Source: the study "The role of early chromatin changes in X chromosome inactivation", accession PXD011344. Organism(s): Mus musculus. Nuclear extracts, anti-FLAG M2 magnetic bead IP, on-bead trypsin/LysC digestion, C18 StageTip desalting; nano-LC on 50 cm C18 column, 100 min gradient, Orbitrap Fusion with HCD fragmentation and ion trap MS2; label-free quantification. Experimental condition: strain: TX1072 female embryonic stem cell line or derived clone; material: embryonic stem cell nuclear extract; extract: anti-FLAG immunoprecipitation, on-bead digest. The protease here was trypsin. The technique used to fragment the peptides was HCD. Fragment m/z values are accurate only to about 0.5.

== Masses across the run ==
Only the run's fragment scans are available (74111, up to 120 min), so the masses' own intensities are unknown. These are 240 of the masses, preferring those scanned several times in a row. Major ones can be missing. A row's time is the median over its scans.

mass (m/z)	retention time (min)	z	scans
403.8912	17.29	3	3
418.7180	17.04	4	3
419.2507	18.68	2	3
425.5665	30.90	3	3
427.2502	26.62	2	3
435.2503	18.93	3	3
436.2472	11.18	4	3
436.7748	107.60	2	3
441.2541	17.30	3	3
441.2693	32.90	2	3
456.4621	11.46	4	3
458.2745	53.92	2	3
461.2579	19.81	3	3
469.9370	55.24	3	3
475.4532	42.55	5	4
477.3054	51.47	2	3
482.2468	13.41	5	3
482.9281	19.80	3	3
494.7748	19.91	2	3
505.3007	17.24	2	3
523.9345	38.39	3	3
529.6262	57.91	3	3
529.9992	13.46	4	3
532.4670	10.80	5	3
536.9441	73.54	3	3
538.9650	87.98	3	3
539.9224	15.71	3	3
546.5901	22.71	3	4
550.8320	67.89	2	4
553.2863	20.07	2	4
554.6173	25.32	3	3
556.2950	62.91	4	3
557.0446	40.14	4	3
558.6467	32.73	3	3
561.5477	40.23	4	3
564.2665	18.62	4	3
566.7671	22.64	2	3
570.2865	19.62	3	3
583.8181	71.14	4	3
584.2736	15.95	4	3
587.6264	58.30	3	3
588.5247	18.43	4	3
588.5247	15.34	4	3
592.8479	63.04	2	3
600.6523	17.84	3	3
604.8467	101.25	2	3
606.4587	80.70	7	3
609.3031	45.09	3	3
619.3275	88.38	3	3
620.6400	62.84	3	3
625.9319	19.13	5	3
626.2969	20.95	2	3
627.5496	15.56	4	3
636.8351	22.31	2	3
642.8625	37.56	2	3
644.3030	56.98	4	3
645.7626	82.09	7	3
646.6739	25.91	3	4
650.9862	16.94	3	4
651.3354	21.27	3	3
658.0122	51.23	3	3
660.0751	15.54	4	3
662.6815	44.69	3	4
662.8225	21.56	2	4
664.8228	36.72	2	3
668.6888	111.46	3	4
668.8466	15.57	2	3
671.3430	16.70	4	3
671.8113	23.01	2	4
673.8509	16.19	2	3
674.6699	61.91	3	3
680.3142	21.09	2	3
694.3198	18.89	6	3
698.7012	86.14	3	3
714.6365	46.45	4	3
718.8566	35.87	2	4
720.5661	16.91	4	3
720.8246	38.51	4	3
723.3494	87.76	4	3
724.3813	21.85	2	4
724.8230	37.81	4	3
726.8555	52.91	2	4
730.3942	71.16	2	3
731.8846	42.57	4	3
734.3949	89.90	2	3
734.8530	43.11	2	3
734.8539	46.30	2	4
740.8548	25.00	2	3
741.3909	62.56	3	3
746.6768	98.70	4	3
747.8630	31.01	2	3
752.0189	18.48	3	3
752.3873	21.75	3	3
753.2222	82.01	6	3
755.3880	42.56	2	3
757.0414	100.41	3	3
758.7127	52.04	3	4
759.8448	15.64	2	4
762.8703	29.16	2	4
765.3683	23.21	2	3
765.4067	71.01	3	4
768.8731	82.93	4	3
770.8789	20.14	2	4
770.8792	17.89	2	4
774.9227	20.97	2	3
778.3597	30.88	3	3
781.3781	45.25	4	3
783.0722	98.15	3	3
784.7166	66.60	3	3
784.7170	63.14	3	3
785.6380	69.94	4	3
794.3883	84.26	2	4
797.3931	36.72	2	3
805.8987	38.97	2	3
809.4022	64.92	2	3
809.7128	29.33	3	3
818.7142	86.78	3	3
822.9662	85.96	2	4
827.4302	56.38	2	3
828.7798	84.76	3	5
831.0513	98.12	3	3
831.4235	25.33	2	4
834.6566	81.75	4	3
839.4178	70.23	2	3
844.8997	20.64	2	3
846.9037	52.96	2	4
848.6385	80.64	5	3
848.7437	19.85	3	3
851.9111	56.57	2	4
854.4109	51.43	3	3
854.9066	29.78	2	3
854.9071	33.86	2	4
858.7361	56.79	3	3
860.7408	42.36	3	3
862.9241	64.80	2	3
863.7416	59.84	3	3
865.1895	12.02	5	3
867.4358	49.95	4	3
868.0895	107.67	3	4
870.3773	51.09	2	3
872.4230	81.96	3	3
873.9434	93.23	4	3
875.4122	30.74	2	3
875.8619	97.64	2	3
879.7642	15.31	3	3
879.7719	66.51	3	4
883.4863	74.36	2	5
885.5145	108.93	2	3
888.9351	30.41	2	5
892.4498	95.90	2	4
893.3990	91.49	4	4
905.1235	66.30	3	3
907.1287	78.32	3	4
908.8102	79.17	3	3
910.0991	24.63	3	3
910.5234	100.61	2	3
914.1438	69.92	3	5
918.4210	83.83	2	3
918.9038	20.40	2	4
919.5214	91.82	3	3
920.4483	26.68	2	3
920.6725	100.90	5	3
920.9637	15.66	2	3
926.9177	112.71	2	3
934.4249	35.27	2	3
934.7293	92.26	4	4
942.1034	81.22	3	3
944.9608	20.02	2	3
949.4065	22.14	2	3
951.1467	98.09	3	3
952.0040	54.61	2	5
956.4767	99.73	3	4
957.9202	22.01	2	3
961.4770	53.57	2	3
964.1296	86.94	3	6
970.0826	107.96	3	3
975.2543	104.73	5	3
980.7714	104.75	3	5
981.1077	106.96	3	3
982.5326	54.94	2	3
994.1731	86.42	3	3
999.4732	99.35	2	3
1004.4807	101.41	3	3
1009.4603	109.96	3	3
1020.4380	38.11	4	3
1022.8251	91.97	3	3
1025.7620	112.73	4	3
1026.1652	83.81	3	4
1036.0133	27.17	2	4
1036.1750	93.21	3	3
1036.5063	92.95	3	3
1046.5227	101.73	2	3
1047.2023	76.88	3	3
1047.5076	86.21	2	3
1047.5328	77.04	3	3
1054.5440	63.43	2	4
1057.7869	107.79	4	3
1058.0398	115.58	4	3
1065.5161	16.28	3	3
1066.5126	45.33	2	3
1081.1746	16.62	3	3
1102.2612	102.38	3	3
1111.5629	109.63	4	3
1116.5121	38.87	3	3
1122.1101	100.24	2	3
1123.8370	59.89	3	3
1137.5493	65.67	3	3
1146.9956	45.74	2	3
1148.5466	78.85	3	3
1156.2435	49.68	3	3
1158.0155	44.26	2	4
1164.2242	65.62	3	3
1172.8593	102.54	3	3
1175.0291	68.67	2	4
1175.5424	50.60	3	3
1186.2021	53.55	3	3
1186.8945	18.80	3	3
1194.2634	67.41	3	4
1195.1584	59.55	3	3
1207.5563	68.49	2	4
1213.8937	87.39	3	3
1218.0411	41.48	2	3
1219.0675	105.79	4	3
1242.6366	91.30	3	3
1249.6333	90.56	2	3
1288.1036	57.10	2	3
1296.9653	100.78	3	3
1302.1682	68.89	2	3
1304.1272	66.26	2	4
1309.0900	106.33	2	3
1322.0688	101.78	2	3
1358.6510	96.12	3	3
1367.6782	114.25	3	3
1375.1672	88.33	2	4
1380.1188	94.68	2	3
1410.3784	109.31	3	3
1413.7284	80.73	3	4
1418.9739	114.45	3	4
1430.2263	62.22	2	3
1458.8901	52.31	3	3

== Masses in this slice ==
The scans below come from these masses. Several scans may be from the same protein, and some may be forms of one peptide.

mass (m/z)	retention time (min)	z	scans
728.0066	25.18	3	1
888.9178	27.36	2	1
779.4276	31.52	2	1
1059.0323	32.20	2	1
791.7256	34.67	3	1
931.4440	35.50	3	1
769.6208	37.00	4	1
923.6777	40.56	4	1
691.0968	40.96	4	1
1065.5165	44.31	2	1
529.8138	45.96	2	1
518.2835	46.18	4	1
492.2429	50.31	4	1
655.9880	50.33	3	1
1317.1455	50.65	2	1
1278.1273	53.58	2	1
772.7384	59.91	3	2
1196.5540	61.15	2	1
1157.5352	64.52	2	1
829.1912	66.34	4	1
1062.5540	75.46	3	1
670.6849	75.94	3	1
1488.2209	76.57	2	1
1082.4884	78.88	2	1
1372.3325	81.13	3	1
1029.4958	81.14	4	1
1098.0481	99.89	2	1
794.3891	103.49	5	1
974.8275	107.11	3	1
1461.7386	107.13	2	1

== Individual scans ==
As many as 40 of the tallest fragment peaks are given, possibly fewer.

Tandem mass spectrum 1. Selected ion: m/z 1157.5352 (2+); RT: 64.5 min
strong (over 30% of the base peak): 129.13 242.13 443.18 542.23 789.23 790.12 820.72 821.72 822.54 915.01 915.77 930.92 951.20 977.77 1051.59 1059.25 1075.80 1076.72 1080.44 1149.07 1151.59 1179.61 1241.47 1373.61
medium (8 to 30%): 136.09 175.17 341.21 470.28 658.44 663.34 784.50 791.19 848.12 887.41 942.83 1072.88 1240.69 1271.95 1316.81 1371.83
Annotated peaks: nothing assigned
Candidates: no reliable match

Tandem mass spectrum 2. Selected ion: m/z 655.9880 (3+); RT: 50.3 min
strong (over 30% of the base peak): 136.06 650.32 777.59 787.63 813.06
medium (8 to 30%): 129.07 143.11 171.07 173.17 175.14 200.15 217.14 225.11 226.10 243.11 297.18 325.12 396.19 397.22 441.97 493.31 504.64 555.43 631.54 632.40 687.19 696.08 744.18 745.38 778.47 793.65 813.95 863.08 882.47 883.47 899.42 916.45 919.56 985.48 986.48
Annotated peaks: 175.14 [y1]; 745.38 [y6]; 882.47 [y7]; 441.97 [y7^2+]; 985.48 [y8]; 493.31 [y8^2+]; 631.54 [y10^2+]; 696.08 [y11^2+]; 777.59 [y12^2+]; 813.06 [y13^2+]; 919.56 [y15^2+]; 243.11 [b2]; 225.11 [b2-H2O]; 226.10 [b2-NH3]; 325.12 [b3-NH3]; 396.19 [b4-NH3]; 650.32 [prec-H2O^3+]; 136.06 [immonium Y]; 986.48 [y8 13C]
Candidates:
1. QNVAYEYLCHLEEAKR | 0.99

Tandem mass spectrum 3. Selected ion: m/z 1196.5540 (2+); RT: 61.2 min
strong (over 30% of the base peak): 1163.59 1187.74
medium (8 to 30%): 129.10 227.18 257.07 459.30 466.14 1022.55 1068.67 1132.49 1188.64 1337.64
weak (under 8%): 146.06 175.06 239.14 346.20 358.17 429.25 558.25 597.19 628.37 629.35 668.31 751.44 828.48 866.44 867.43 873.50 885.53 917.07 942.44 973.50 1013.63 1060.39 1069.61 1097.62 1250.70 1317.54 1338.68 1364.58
Annotated peaks: 346.20 [y3]; 459.30 [y4]; 751.44 [y6]; 866.44 [y7]; 1022.55 [y9]; 1337.64 [y12]; 1068.67 [y20^2+]; 1132.49 [y21^2+]; 257.07 [b2]; 885.53 [b8]; 942.44 [b9]; 129.10 [y1-H2O]; 239.14 [b2-H2O]; 466.14 [b4-NH3]; 597.19 [b5-NH3]; 668.31 [b6-NH3]; 1187.74 [prec-H2O^2+]; 1338.68 [y12 13C]
Candidates:
1. QQPEMAEAGLGEEGVDYELAQK | 0.90

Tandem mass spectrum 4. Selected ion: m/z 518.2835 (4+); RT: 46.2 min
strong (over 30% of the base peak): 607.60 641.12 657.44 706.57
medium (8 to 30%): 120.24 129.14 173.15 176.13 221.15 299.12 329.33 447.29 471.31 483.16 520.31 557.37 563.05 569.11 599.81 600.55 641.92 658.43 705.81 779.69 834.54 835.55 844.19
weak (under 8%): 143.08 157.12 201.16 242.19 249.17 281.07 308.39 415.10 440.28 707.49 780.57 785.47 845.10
Annotated peaks: 447.29 [y4]; 785.47 [y7]; 607.60 [y10^2+]; 705.81 [y12^2+]; 471.31 [y12^3+]; 779.69 [y13^2+]; 520.31 [y13^3+]; 844.19 [y14^2+]; 563.05 [y14^3+]; 143.08 [b2]; 157.12 [y1-H2O]; 657.44 [y6 or y11^2+]; 120.24 [immonium F]
Candidates:
1. AAIQEFPVDKWKPITGNR | 0.99

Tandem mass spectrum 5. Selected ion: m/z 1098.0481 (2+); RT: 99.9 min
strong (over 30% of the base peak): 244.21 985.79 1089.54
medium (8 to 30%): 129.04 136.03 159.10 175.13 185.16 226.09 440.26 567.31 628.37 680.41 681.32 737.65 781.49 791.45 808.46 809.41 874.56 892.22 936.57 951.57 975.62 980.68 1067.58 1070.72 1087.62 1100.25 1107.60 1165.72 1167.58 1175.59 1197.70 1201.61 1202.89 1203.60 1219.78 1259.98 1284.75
Annotated peaks: 244.21 [y2]; 1087.62 [y10]; 567.31 [b5]; 680.41 [b6]; 808.46 [b7]; 1107.60 [b9]; 791.45 [b7-NH3]; 1203.60 [b10-H2O]; 440.26 [a4]; 159.10 [immonium W]
Candidates:
1. HTDNVIQWLNAMDEIGLPK at M+1 | 0.50
2. HTDNVIQWLN(deam)AMDEIGLPK | 0.15
3. HTDNVIQ(deam)WLNAMDEIGLPK | 0.10

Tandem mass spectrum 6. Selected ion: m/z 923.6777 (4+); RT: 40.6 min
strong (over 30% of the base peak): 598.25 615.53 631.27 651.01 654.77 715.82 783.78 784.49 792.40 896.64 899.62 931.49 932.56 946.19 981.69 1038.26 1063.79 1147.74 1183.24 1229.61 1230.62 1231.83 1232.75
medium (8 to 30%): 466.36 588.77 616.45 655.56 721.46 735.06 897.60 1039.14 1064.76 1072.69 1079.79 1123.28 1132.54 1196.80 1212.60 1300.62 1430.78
Annotated peaks: 931.49 [y8]; 466.36 [y8^2+]; 1132.54 [y10]; 1229.61 [y11]; 615.53 [y11^2+]; 1300.62 [y12]; 651.01 [y12^2+]; 1063.79 [y20^2+]; 946.19 [b15^2+]; 981.69 [b16^2+]; 654.77 [b16^3+]; 1038.26 [b17^2+]; 721.46 [b18^3+]; 1196.80 [b20^2+]; 792.40 [b6-H3PO4]; 735.06 [b12-H3PO4^2+]; 932.56 [b16-H3PO4^2+]; 1072.69 [b18-H2O^2+]; 1123.28 [b19-H2O^2+]; 1147.74 [b20-H3PO4^2+]; 1183.24 [b21-H3PO4^2+]; 783.78 [b12^2+ or b13-H3PO4^2+]; 1212.60 [y11-NH3 or y31^3+]; 899.62 [prec-H3PO4^4+]; 1230.62 [y11 13C]
Candidates:
1. GHWRWS(ph)PEHNAQPQVALSTEAPSNPDDSKELK | 0.70

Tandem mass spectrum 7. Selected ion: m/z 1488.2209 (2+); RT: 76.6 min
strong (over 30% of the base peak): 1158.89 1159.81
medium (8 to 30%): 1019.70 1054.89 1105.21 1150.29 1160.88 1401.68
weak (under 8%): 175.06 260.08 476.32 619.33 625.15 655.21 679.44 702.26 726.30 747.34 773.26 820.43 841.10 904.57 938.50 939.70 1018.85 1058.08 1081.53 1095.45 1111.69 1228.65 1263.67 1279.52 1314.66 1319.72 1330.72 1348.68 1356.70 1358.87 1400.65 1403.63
Annotated peaks: 175.06 [y1]; 1081.53 [y8]; 1228.65 [y9]; 1356.70 [y10]; 1054.89 [y18^2+]; 1348.68 [y23^2+]; 655.21 [b5]; 938.50 [b8]
Candidates:
1. FMQTFVLAPEGSVPNKFYVHNDMFR at M+1 | 0.70
2. FMQTFVLAPEGSVPN(deam)KFYVHNDMFR | 0.15

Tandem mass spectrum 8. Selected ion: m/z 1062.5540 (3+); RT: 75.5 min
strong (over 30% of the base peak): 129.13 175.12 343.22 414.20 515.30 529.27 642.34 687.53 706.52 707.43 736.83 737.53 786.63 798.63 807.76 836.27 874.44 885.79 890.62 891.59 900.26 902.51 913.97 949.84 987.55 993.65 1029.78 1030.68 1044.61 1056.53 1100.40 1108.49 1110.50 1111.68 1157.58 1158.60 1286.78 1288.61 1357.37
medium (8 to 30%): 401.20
Annotated peaks: 175.12 [y1]; 401.20 [y3]; 529.27 [y4]; 874.44 [y8]; 987.55 [y9]; 1157.58 [y11]; 1288.61 [y12]; 807.76 [y15^2+]; 687.53 [b13^2+]; 736.83 [b14^2+]; 786.63 [b15^2+]; 836.27 [b16^2+]; 900.26 [b17^2+]; 949.84 [b18^2+]; 1100.40 [b21^2+ or y10]; 1056.53 [prec-H2O^3+]; 1158.60 [y11 13C]
Candidates:
1. IRHVDAHATLSDGVVVQVMGLLSNSGQPER | 0.90

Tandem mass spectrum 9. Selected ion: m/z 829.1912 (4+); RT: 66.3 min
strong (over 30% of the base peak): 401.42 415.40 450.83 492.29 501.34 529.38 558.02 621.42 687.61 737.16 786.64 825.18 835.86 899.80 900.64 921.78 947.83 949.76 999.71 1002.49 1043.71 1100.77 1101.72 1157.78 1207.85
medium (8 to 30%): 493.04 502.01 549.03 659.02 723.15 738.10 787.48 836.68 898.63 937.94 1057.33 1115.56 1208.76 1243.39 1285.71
Relative to scan 8, the neutral mass is about 128.10 Da heavier. Recurring here: that scan's b13^2+, b14^2+, b15^2+, b16^2+ and b18^2+. Shifted by that mass: that scan's y3 to 529.38 (y4 here), y8 to 1002.49 (y9 here), y9 to 1115.56 (y10 here), y11 to 1285.71 (y12 here).
Annotated peaks: 529.38 [y4]; 1002.49 [y9]; 1115.56 [y10]; 1285.71 [y12]; 921.78 [y17^2+]; 999.71 [y19^2+]; 1057.33 [y20^2+]; 1100.77 [y21^2+]; 1207.85 [y23^2+]; 1243.39 [y24^2+]; 621.42 [b5]; 415.40 [b7^2+]; 450.83 [b8^2+]; 501.34 [b9^2+]; 659.02 [b12^2+]; 687.61 [b13^2+]; 737.16 [b14^2+]; 786.64 [b15^2+]; 835.86 [b16^2+]; 949.76 [b18^2+]; 1043.71 [b20^2+]; 549.03 [y15^3+ or b10-H2O^2+]; 558.02 [b10^2+ or b16^3+]; 898.63 [y26^3+ or y8-NH3]
Candidates:
1. IRHVDAHATLSDGVVVQVMGLLSNSGQPERK | 0.99

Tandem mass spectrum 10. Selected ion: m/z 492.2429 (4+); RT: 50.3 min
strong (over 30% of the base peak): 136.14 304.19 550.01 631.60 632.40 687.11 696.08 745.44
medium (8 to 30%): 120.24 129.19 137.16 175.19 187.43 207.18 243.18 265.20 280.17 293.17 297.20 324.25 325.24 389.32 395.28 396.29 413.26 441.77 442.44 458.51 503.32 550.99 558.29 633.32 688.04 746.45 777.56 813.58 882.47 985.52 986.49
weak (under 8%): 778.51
Same neutral mass as scan 2, in a different charge state and at about the same time. The peaks in common include that scan's y1, y6, y7, y7^2+, y8, y10^2+, y11^2+ and y12^2+.
Annotated peaks: 175.19 [y1]; 503.32 [y4]; 745.44 [y6]; 882.47 [y7]; 441.77 [y7^2+]; 985.52 [y8]; 550.01 [y9^2+]; 631.60 [y10^2+]; 696.08 [y11^2+]; 777.56 [y12^2+]; 243.18 [b2]; 413.26 [b4]; 324.25 [b3-H2O]; 325.24 [b3-NH3]; 395.28 [b4-H2O]; 558.29 [b5-H2O]; 136.14 [immonium Y]; 746.45 [y6 13C]; 986.49 [y8 13C]
Candidates:
1. QNVAYEYLCHLEEAKR | 0.99

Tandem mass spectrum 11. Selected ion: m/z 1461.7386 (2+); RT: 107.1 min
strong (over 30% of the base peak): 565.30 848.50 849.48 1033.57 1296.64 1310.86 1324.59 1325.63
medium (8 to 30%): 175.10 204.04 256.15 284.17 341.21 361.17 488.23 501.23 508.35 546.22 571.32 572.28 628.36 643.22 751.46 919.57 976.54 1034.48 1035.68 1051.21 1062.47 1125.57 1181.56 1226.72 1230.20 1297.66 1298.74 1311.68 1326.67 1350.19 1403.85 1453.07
Annotated peaks: 361.17 [y3]; 508.35 [y4]; 565.30 [y5]; 751.46 [y6]; 848.50 [y7]; 919.57 [y8]; 976.54 [y9]; 1033.57 [y10]; 1310.86 [y24^2+]; 546.22 [b4]; 643.22 [b5]; 1062.47 [b9]; 1324.59 [b11]; 1296.64 [a11]; 849.48 [y7 13C]; 1325.63 [b11 13C]
Candidates:
1. (ac)-MESRPGSFQYVPVQLQGGAPWGFTLK | 0.99

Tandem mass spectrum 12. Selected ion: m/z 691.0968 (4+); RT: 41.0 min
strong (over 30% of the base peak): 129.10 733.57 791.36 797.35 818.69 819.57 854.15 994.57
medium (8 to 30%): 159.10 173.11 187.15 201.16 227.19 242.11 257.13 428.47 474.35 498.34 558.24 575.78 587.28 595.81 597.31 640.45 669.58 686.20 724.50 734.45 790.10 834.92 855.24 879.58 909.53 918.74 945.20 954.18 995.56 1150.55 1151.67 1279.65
Annotated peaks: 474.35 [y4]; 587.28 [y5]; 879.58 [y7]; 994.57 [y8]; 1150.55 [y10]; 575.78 [y10^2+]; 1279.65 [y11]; 733.57 [y13^2+]; 790.10 [y14^2+]; 818.69 [y15^2+]; 854.15 [y16^2+]; 918.74 [y17^2+]; 954.18 [y18^2+]; 242.11 [b2]; 498.34 [b4]; 724.50 [b6]; 428.47 [b7^2+]; 834.92 [b16^2+]; 129.10 [y1-H2O]; 257.13 [y2-H2O]; 945.20 [y18-H2O^2+]; 797.35 [b15-H2O^2+]; 909.53 [b8-NH3 or y17-H2O^2+]; 995.56 [y8 13C]; 1151.67 [y10 13C]
Candidates:
1. LKQQPEMAEAGLGEEGVDYELAQKK | 0.99

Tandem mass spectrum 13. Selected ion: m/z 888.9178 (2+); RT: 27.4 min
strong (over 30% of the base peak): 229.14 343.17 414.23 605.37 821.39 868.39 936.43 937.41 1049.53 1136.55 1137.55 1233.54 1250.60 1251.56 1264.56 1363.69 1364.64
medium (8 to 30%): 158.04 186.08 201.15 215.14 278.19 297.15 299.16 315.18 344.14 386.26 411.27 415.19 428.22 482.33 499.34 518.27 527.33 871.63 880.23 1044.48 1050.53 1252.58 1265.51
Annotated peaks: 518.27 [y4]; 605.37 [y5]; 821.39 [y7]; 936.43 [y8]; 1049.53 [y9]; 1136.55 [y10]; 1250.60 [y11]; 1363.69 [y12]; 229.14 [b2]; 343.17 [b3]; 414.23 [b4]; 527.33 [b5]; 1233.54 [y11-NH3]; 201.15 [a2]; 315.18 [a3]; 499.34 [a5]; 386.26 [a4 or y3-H2O]; 880.23 [prec-H2O^2+]; 415.19 [b4 13C]; 937.41 [y8 13C]; 1050.53 [y9 13C]; 1137.55 [y10 13C]; 1251.56 [y11 13C]; 1364.64 [y12 13C]
Candidates:
1. VENALNSIDSESNQEK | 0.99

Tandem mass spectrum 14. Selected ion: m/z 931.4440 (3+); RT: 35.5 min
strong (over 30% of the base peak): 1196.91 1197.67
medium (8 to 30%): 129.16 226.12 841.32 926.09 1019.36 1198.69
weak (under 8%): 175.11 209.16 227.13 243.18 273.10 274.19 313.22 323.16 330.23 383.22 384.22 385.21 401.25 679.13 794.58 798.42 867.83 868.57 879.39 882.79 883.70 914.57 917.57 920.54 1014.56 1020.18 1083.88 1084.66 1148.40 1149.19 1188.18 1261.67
Annotated peaks: 175.11 [y1]; 679.13 [y12^2+]; 1019.36 [y18^2+]; 1196.91 [y21^2+]; 273.10 [b3]; 401.25 [b4]; 383.22 [b4-H2O]; 384.22 [b4-NH3]
Candidates:
1. ASNKPEESSVYEDENSVASMPRPLR | 0.90

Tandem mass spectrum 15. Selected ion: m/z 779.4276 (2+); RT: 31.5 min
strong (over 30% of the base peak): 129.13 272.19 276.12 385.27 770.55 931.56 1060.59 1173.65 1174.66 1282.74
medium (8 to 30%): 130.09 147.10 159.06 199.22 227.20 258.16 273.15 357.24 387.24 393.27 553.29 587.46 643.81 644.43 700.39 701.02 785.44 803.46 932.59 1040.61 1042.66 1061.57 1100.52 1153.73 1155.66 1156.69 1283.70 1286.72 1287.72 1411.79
Annotated peaks: 147.10 [y1]; 276.12 [y2]; 803.46 [y6]; 931.56 [y7]; 1060.59 [y8]; 1173.65 [y9]; 587.46 [y9^2+]; 1286.72 [y10]; 643.81 [y10^2+]; 700.39 [y11^2+]; 159.06 [b2]; 272.19 [b3]; 385.27 [b4]; 1040.61 [b9]; 1153.73 [b10]; 1282.74 [b11]; 1411.79 [b12]; 129.13 [y1-H2O]; 258.16 [y2-H2O]; 387.24 [y3-H2O]; 785.44 [y6-H2O]; 393.27 [y6-H2O^2+]; 1155.66 [y9-H2O]; 1156.69 [y9-NH3]; 357.24 [a4]; 770.55 [prec-H2O^2+]; 932.59 [y7 13C]; 1061.57 [y8 13C]; 1174.66 [y9 13C]; 1283.70 [b11 13C]; 1287.72 [y10 13C]
Candidates:
1. SALIIEQRELEEK | 0.99

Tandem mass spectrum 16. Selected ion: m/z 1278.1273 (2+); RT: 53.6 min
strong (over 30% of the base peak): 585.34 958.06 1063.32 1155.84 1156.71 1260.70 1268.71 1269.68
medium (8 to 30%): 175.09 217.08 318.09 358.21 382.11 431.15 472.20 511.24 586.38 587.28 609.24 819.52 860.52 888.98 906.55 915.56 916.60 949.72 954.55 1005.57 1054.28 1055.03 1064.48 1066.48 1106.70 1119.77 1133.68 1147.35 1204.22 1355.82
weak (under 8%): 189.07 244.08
Annotated peaks: 244.08 [y2]; 358.21 [y3]; 472.20 [y4]; 609.24 [y5]; 819.52 [y7]; 906.55 [y8]; 1005.57 [y9]; 1106.70 [y10]; 958.06 [y17^2+]; 1063.32 [y19^2+]; 1119.77 [y20^2+]; 189.07 [b2]; 318.09 [b3]; 431.15 [b4]; 1156.71 [b21^2+]; 1054.28 [y19-H2O^2+]; 511.24 [b5-NH3]; 1268.71 [prec-H2O^2+]
Candidates:
1. GMELPIGQDGHQWTVSPLHNNPK | 0.99

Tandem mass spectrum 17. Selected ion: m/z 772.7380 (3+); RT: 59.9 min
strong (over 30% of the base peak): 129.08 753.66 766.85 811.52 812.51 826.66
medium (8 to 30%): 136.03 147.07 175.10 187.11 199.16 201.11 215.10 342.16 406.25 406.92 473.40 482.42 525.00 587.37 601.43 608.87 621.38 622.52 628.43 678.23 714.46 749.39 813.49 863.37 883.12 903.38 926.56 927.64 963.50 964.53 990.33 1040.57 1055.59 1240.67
Annotated peaks: 175.10 [y1]; 187.11 [y3^2+]; 714.46 [y6]; 811.52 [y7]; 406.25 [y7^2+]; 926.56 [y8]; 1055.59 [y9]; 1240.67 [y11]; 749.39 [b6]; 963.50 [b8]; 482.42 [b8^2+]; 753.66 [b13^2+]; 766.85 [prec-H2O^3+]; 136.03 [immonium Y]; 812.51 [y7 13C]; 927.64 [y8 13C]
Candidates:
1. ARDDYKTLINAEDPPMIVVR | 0.99

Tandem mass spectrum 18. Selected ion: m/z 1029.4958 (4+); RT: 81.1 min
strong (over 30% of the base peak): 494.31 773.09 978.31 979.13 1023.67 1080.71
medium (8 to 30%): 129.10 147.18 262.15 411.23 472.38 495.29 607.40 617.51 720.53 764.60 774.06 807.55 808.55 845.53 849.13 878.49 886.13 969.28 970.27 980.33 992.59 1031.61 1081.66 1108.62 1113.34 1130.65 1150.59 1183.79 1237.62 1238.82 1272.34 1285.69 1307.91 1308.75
Annotated peaks: 147.18 [y1]; 494.31 [y4]; 607.40 [y5]; 720.53 [y6]; 807.55 [y7]; 878.49 [y8]; 992.59 [y9]; 1150.59 [y11]; 1237.62 [y12]; 978.31 [y19^2+]; 1130.65 [b11]; 1080.71 [b20^2+]; 129.10 [y1-H2O]; 969.28 [y19-H2O^2+]; 773.09 [b15^2+ or y15^2+]; 495.29 [y4 13C]; 808.55 [y7 13C]
Candidates:
1. SKGPLSQLCDTN(deam)EAVEETQEPPESPPLSASNASLLPSYK | 0.30
2. SKGPLSQLCDTNEAVEETQ(deam)EPPESPPLSASNASLLPSYK | 0.20
3. SKGPLSQ(deam)LCDTNEAVEETQEPPESPPLSASNASLLPSYK | 0.15
4. SKGPLSQLCDTNEAVEETQEPPESPPLSASN(deam)ASLLPSYK | 0.05

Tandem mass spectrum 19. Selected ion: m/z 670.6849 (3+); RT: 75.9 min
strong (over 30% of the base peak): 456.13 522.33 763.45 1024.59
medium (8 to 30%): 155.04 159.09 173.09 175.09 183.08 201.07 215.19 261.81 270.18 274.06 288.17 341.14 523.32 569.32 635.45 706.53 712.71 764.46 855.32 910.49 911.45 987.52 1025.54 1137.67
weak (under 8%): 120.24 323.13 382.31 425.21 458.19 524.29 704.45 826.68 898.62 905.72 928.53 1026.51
Annotated peaks: 175.09 [y1]; 425.21 [y3]; 522.33 [y4]; 261.81 [y4^2+]; 635.45 [y5]; 706.53 [y6]; 763.45 [y7]; 382.31 [y7^2+]; 910.49 [y8]; 1024.59 [y9]; 1137.67 [y10]; 712.71 [y13^2+]; 826.68 [y15^2+]; 905.72 [y17^2+]; 201.07 [b2]; 183.08 [b2-H2O]; 341.14 [b4-H2O]; 855.32 [b9-H2O]; 173.09 [a2]; 270.18 [y2-H2O or b3-H2O]; 288.17 [y2 or b3]; 456.13 [b5-H2O or y8^2+]; 569.32 [y10^2+ or b6-H2O]; 120.24 [immonium F]; 523.32 [y4 13C]; 764.46 [y7 13C]; 1025.54 [y9 13C]
Candidates:
1. EASADLANTLNFGAIPHLR | 0.99

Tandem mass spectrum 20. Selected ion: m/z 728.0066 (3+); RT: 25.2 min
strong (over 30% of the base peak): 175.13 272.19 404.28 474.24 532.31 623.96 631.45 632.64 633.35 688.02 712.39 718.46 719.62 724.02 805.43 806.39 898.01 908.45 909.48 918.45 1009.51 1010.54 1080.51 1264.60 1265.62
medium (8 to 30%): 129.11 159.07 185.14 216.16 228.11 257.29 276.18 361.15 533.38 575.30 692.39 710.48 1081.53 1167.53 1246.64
Annotated peaks: 175.13 [y1]; 276.18 [y2]; 404.28 [y3]; 532.31 [y4]; 631.45 [y5]; 718.46 [y6]; 805.43 [y7]; 908.45 [y8]; 1009.51 [y9]; 1080.51 [y10]; 1167.53 [y11]; 1264.60 [y12]; 632.64 [y12^2+]; 159.07 [b2]; 361.15 [b4]; 474.24 [b5]; 575.30 [b6]; 918.45 [b9]; 228.11 [b3-H2O]; 724.02 [b15-H2O^2+]; 1246.64 [y12-H2O or a13]; 533.38 [y4 13C]; 806.39 [y7 13C]; 909.48 [y8 13C]; 1010.54 [y9 13C]; 1081.53 [y10 13C]; 1265.62 [y12 13C]
Candidates:
1. ASSDLTSQQPSATCSSVQQTR | 0.99

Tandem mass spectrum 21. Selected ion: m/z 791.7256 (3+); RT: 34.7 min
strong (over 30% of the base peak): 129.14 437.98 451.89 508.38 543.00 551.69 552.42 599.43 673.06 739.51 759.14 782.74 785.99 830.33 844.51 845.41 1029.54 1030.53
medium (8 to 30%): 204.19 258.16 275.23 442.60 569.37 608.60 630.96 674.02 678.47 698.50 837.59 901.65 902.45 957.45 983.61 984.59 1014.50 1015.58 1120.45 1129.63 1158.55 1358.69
Annotated peaks: 204.19 [y2]; 1029.54 [y9]; 1158.55 [y10]; 1358.69 [y12]; 275.23 [b5^2+]; 678.47 [b6]; 451.89 [b8^2+]; 1015.58 [b9]; 508.38 [b9^2+]; 551.69 [b10^2+]; 608.60 [b11^2+]; 673.06 [b12^2+]; 957.45 [b17^2+]; 129.14 [y1-H2O]; 543.00 [b10-H2O^2+]; 599.43 [b11-H2O^2+]; 983.61 [b18-H2O^2+]; 1030.53 [y9 13C]
Candidates:
1. SRAFSESHISLEPQNTQAWGK | 0.90

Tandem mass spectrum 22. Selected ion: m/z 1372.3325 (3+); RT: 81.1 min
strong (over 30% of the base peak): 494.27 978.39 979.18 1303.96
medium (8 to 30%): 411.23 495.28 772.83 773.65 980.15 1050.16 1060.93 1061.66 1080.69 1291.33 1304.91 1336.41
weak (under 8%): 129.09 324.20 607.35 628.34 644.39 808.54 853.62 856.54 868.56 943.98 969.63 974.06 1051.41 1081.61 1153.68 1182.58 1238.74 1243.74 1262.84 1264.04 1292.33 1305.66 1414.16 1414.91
Annotated peaks: 494.27 [y4]; 607.35 [y5]; 1238.74 [y12]; 773.65 [y15^2+]; 978.39 [y19^2+]; 1336.41 [y25^2+]; 772.83 [b15^2+]; 129.09 [y1-H2O]; 969.63 [y19-H2O^2+]; 1080.69 [y10 or b20^2+]; 495.28 [y4 13C]
Candidates:
1. SKGPLSQLCDTNEAVEETQEPPESPPLSASN(deam)ASLLPSYK | 0.25
2. SKGPLSQLCDTNEAVEETQEPPESPPLSASNASLLPSYK at M+1 | 0.25

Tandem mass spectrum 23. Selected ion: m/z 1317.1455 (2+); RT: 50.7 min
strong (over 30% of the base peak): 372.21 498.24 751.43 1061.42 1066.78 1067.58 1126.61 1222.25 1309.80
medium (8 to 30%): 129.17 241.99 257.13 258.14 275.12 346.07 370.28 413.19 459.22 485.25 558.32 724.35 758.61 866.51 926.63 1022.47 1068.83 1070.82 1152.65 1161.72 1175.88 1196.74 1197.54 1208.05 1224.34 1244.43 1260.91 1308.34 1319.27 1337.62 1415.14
Against scan 12, this peptide measures about 128.08 Da lighter. The peaks in common include scan 12's b2, b4 and b6. Shifted by that mass: that scan's y4 to 346.07 (y3 here), y5 to 459.22 (y4 here), y7 to 751.43 (y6 here), y8 to 866.51 (y7 here), y10 to 1022.47 (y9 here).
Annotated peaks: 275.12 [y2]; 346.07 [y3]; 459.22 [y4]; 751.43 [y6]; 866.51 [y7]; 1022.47 [y9]; 1337.62 [y12]; 1068.83 [y20^2+]; 1196.74 [y22^2+]; 1260.91 [y23^2+]; 241.99 [b2]; 370.28 [b3]; 498.24 [b4]; 724.35 [b6]; 926.63 [b8]; 1126.61 [b10]; 257.13 [y2-H2O]; 1308.34 [prec-H2O^2+]
Candidates:
1. LKQQPEMAEAGLGEEGVDYELAQK | 0.99

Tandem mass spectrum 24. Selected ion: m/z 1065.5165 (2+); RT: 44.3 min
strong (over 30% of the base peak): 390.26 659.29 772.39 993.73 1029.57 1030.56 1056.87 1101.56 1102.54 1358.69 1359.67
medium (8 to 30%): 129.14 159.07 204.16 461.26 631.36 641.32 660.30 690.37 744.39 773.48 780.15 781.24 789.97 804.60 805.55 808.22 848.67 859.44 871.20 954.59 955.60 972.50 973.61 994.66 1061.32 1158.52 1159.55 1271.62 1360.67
Against scan 21, the neutral mass is about 243.14 Da lighter. The peaks in common include that scan's y2, y9, y10 and y12. Moved by the same mass: that scan's b9 to 772.39 (b7 here).
Annotated peaks: 204.16 [y2]; 390.26 [y3]; 461.26 [y4]; 690.37 [y6]; 1029.57 [y9]; 1158.52 [y10]; 1271.62 [y11]; 1358.69 [y12]; 848.67 [y15^2+]; 659.29 [b6]; 772.39 [b7]; 859.44 [b8]; 972.50 [b9]; 1101.56 [b10]; 871.20 [b16^2+]; 129.14 [y1-H2O]; 641.32 [b6-H2O]; 631.36 [a6]; 744.39 [a7]; 1056.87 [prec-H2O^2+]; 159.07 [immonium W]; 660.30 [b6 13C]; 773.48 [b7 13C]; 973.61 [b9 13C]; 1030.56 [y9 13C]; 1102.54 [b10 13C]; 1159.55 [y10 13C]; 1359.67 [y12 13C]
Candidates:
1. AFSESHISLEPQNTQAWGK | 0.99

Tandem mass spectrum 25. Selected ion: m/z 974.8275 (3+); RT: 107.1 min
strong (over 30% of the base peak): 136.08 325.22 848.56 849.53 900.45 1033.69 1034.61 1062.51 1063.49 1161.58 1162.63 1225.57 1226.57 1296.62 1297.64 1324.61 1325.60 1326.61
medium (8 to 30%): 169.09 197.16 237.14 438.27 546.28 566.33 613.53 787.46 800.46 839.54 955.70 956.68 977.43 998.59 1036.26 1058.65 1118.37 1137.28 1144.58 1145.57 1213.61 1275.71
The same neutral mass as scan 11, in a different charge state and at about the same time. Shared peaks include that scan's b4, b9, b11, y7 and y10.
Annotated peaks: 848.56 [y7]; 1033.69 [y10]; 1161.58 [y11]; 546.28 [b4]; 787.46 [b7]; 1062.51 [b9]; 1225.57 [b10]; 613.53 [b10^2+]; 1324.61 [b11]; 1144.58 [y11-NH3]; 1296.62 [a11]; 136.08 [immonium Y]; 1034.61 [y10 13C]; 1226.57 [b10 13C]
Candidates:
1. (ac)-MESRPGSFQYVPVQLQGGAPWGFTLK | 0.90

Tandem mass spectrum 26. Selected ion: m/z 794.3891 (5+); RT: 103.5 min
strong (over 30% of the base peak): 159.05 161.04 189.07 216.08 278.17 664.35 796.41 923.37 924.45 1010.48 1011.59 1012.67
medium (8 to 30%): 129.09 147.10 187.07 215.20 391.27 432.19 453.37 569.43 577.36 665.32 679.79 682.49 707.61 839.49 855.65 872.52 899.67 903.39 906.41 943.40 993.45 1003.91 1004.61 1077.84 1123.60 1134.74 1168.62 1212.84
Annotated peaks: 147.10 [y1]; 278.17 [y2]; 391.27 [y3]; 577.36 [y4]; 664.35 [y5]; 923.37 [y7]; 1010.48 [y8]; 1123.60 [y9]; 189.07 [b2]; 432.19 [b4]; 839.49 [b7]; 129.09 [y1-H2O]; 906.41 [y7-NH3]; 993.45 [y8-NH3]; 161.04 [a2]; 159.05 [immonium W]; 665.32 [y5 13C]; 924.45 [y7 13C]; 1011.59 [y8 13C]
Candidates:
1. TSQDFLFSQLQHLPFSNKEHEISMLSQMSWLMK | 0.90

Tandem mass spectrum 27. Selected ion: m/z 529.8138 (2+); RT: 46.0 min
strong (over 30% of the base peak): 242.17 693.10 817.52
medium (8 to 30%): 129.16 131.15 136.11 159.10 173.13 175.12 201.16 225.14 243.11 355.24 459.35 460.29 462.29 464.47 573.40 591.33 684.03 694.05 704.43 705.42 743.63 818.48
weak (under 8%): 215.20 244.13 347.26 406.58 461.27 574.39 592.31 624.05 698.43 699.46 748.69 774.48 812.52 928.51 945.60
Annotated peaks: 175.12 [y1]; 462.29 [y4]; 591.33 [y5]; 704.43 [y6]; 817.52 [y7]; 945.60 [y8]; 242.17 [b2]; 355.24 [b3]; 573.40 [y5-H2O]; 928.51 [y8-NH3]; 464.47 [y8-H2O^2+]; 225.14 [b2-NH3]; 592.31 [y5 13C]; 705.42 [y6 13C]; 818.48 [y7 13C]
Candidates:
1. IQLIESISR | 0.99

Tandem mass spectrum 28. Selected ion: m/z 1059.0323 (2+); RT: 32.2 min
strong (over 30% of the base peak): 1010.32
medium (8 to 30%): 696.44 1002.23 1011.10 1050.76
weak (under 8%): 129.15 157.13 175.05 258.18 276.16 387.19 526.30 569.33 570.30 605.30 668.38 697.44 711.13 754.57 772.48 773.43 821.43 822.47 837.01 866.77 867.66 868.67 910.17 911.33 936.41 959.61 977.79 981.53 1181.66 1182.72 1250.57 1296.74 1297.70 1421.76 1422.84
Compared with scan 13, the neutral mass is about 340.23 Da heavier. The peaks in common include that scan's y5, y7, y8 and y11. Moved by the same mass: scan 13's b2 to 569.33 (b5 here), b5 to 867.66 (b8 here).
Annotated peaks: 276.16 [y2]; 605.30 [y5]; 821.43 [y7]; 936.41 [y8]; 1250.57 [y11]; 1002.23 [y18^2+]; 569.33 [b5]; 867.66 [b8]; 981.53 [b9]; 1181.66 [b11]; 1296.74 [b12]; 129.15 [y1-H2O]; 258.18 [y2-H2O]; 387.19 [y3-NH3]; 157.13 [a2]; 822.47 [y7 13C]; 868.67 [b8 13C]; 1182.72 [b11 13C]; 1297.70 [b12 13C]
Candidates:
1. LARVENALNSIDSESNQEK | 0.99

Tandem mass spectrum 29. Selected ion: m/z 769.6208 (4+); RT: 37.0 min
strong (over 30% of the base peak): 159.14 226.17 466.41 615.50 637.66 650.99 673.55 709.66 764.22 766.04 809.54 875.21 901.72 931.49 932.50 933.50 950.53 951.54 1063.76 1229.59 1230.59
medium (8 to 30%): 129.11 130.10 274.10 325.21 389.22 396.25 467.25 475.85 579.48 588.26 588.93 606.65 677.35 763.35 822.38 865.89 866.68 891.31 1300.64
Annotated peaks: 389.22 [y3]; 931.49 [y8]; 466.41 [y8^2+]; 1229.59 [y11]; 615.50 [y11^2+]; 1300.64 [y12]; 650.99 [y12^2+]; 766.04 [y14^2+]; 809.54 [y15^2+]; 865.89 [y16^2+]; 901.72 [y17^2+]; 677.35 [y19^3+]; 1063.76 [y20^2+]; 709.66 [y20^3+]; 274.10 [b2]; 822.38 [b7]; 950.53 [b8]; 475.85 [b8^2+]; 588.26 [b10^2+]; 673.55 [b12^2+]; 129.11 [y1-H2O]; 579.48 [b10-H2O^2+]; 159.14 [immonium W]; 932.50 [y8 13C]; 951.54 [b8 13C]; 1230.59 [y11 13C]
Candidates:
1. WSPEHNAQPQVALSTEAPSNPDDSKELK | 0.99

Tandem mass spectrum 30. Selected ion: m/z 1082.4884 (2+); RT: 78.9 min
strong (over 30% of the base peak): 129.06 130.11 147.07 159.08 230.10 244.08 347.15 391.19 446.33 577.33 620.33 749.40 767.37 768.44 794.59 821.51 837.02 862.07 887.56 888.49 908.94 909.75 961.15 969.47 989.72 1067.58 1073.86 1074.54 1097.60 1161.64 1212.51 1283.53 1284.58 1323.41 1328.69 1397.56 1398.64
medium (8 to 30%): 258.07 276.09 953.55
Annotated peaks: 147.07 [y1]; 276.09 [y2]; 347.15 [y3]; 446.33 [y4]; 577.33 [y5]; 821.51 [y7]; 1097.60 [y9]; 1212.51 [y10]; 1283.53 [y11]; 1397.56 [y12]; 837.02 [y14^2+]; 887.56 [y15^2+]; 961.15 [y16^2+]; 989.72 [y17^2+]; 244.08 [b2]; 391.19 [b3]; 620.33 [b5]; 767.37 [b6]; 1067.58 [b9]; 794.59 [b13^2+]; 129.06 [y1-H2O]; 258.07 [y2-H2O]; 749.40 [b6-H2O]; 1073.86 [prec-H2O^2+]; 768.44 [b6 13C]; 1398.64 [y12 13C]
Candidates:
1. WGFTKFNADEFEDMVAEK | 0.99

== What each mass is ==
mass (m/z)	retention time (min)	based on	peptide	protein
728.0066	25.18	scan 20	ASSDLTSQQPSATCSSVQQTR	Shroom4
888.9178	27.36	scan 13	VENALNSIDSESNQEK	Shroom4
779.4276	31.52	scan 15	SALIIEQRELEEK	Shroom4
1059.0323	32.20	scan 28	LARVENALNSIDSESNQEK	Shroom4
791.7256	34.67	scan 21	SRAFSESHISLEPQNTQAWGK	Shroom4
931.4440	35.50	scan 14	ASNKPEESSVYEDENSVASMPRPLR	Shroom4
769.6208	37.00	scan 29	WSPEHNAQPQVALSTEAPSNPDDSKELK	Shroom4
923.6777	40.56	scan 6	GHWRWS(ph)PEHNAQPQVALSTEAPSNPDDSKELK (uncertain)	Shroom4, if the peptide is right
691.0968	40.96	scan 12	LKQQPEMAEAGLGEEGVDYELAQKK	Shroom4
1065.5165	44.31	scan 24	AFSESHISLEPQNTQAWGK	Shroom4
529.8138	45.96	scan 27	IQLIESISR	Shroom4
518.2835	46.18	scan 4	AAIQEFPVDKWKPITGNR	Shroom4
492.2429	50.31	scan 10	QNVAYEYLCHLEEAKR	Iqgap1
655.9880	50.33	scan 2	QNVAYEYLCHLEEAKR	Iqgap1
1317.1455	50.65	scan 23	LKQQPEMAEAGLGEEGVDYELAQK	Shroom4
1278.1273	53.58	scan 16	GMELPIGQDGHQWTVSPLHNNPK	Shroom4
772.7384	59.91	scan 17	ARDDYKTLINAEDPPMIVVR	Iqgap1
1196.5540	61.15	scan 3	QQPEMAEAGLGEEGVDYELAQK	Shroom4
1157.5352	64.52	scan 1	no label	-
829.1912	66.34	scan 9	IRHVDAHATLSDGVVVQVMGLLSNSGQPERK	G3bp2
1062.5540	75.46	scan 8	IRHVDAHATLSDGVVVQVMGLLSNSGQPER	G3bp2
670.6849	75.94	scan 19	EASADLANTLNFGAIPHLR	Shroom4
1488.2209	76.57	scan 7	FMQTFVLAPEGSVPNKFYVHNDMFR at M+1 (uncertain)	G3bp2
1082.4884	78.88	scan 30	WGFTKFNADEFEDMVAEK	Rpl10
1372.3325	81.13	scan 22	SKGPLSQLCDTNEAVEETQEPPESPPLSASN(deam)ASLLPSYK (only a guess)	Shroom4, if the peptide is right
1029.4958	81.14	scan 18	SKGPLSQLCDTN(deam)EAVEETQEPPESPPLSASNASLLPSYK (only a guess)	Shroom4, if the peptide is right
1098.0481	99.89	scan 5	HTDNVIQWLNAMDEIGLPK at M+1 (only a guess)	Iqgap1, if the peptide is right
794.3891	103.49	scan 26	TSQDFLFSQLQHLPFSNKEHEISMLSQMSWLMK	Nup205
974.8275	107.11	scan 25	(ac)-MESRPGSFQYVPVQLQGGAPWGFTLK	Shroom4
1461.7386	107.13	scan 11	(ac)-MESRPGSFQYVPVQLQGGAPWGFTLK	Shroom4

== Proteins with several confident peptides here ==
- Scans 2, 10 and 17: 2 peptides of Ras GTPase-activating-like protein IQGAP1 (Iqgap1, Q9JKF1). These scans cover residues 37-52 and 851-870 of its 1657 residues. Scan 5 may belong here too.
- Scans 3, 4, 11, 12, 13, 14, 15, 16, 19, 20, 21, 23, 24, 25, 27, 28 and 29: 16 peptides of Protein Shroom4 (Shroom4, Q1W617). These scans cover residues 1-26, 386-404, 434-456, 511-531, 721-748, 953-970, 1021-1066, 1272-1305, 1368-1386 and 1441-1453 of its 1475 residues. Scans 6, 18 and 22 may belong here too.
- Scans 7, 8 and 9: 3 peptides of Ras GTPase-activating protein-binding protein 2 (G3bp2, P97379). These scans cover residues 77-132 of its 482 residues.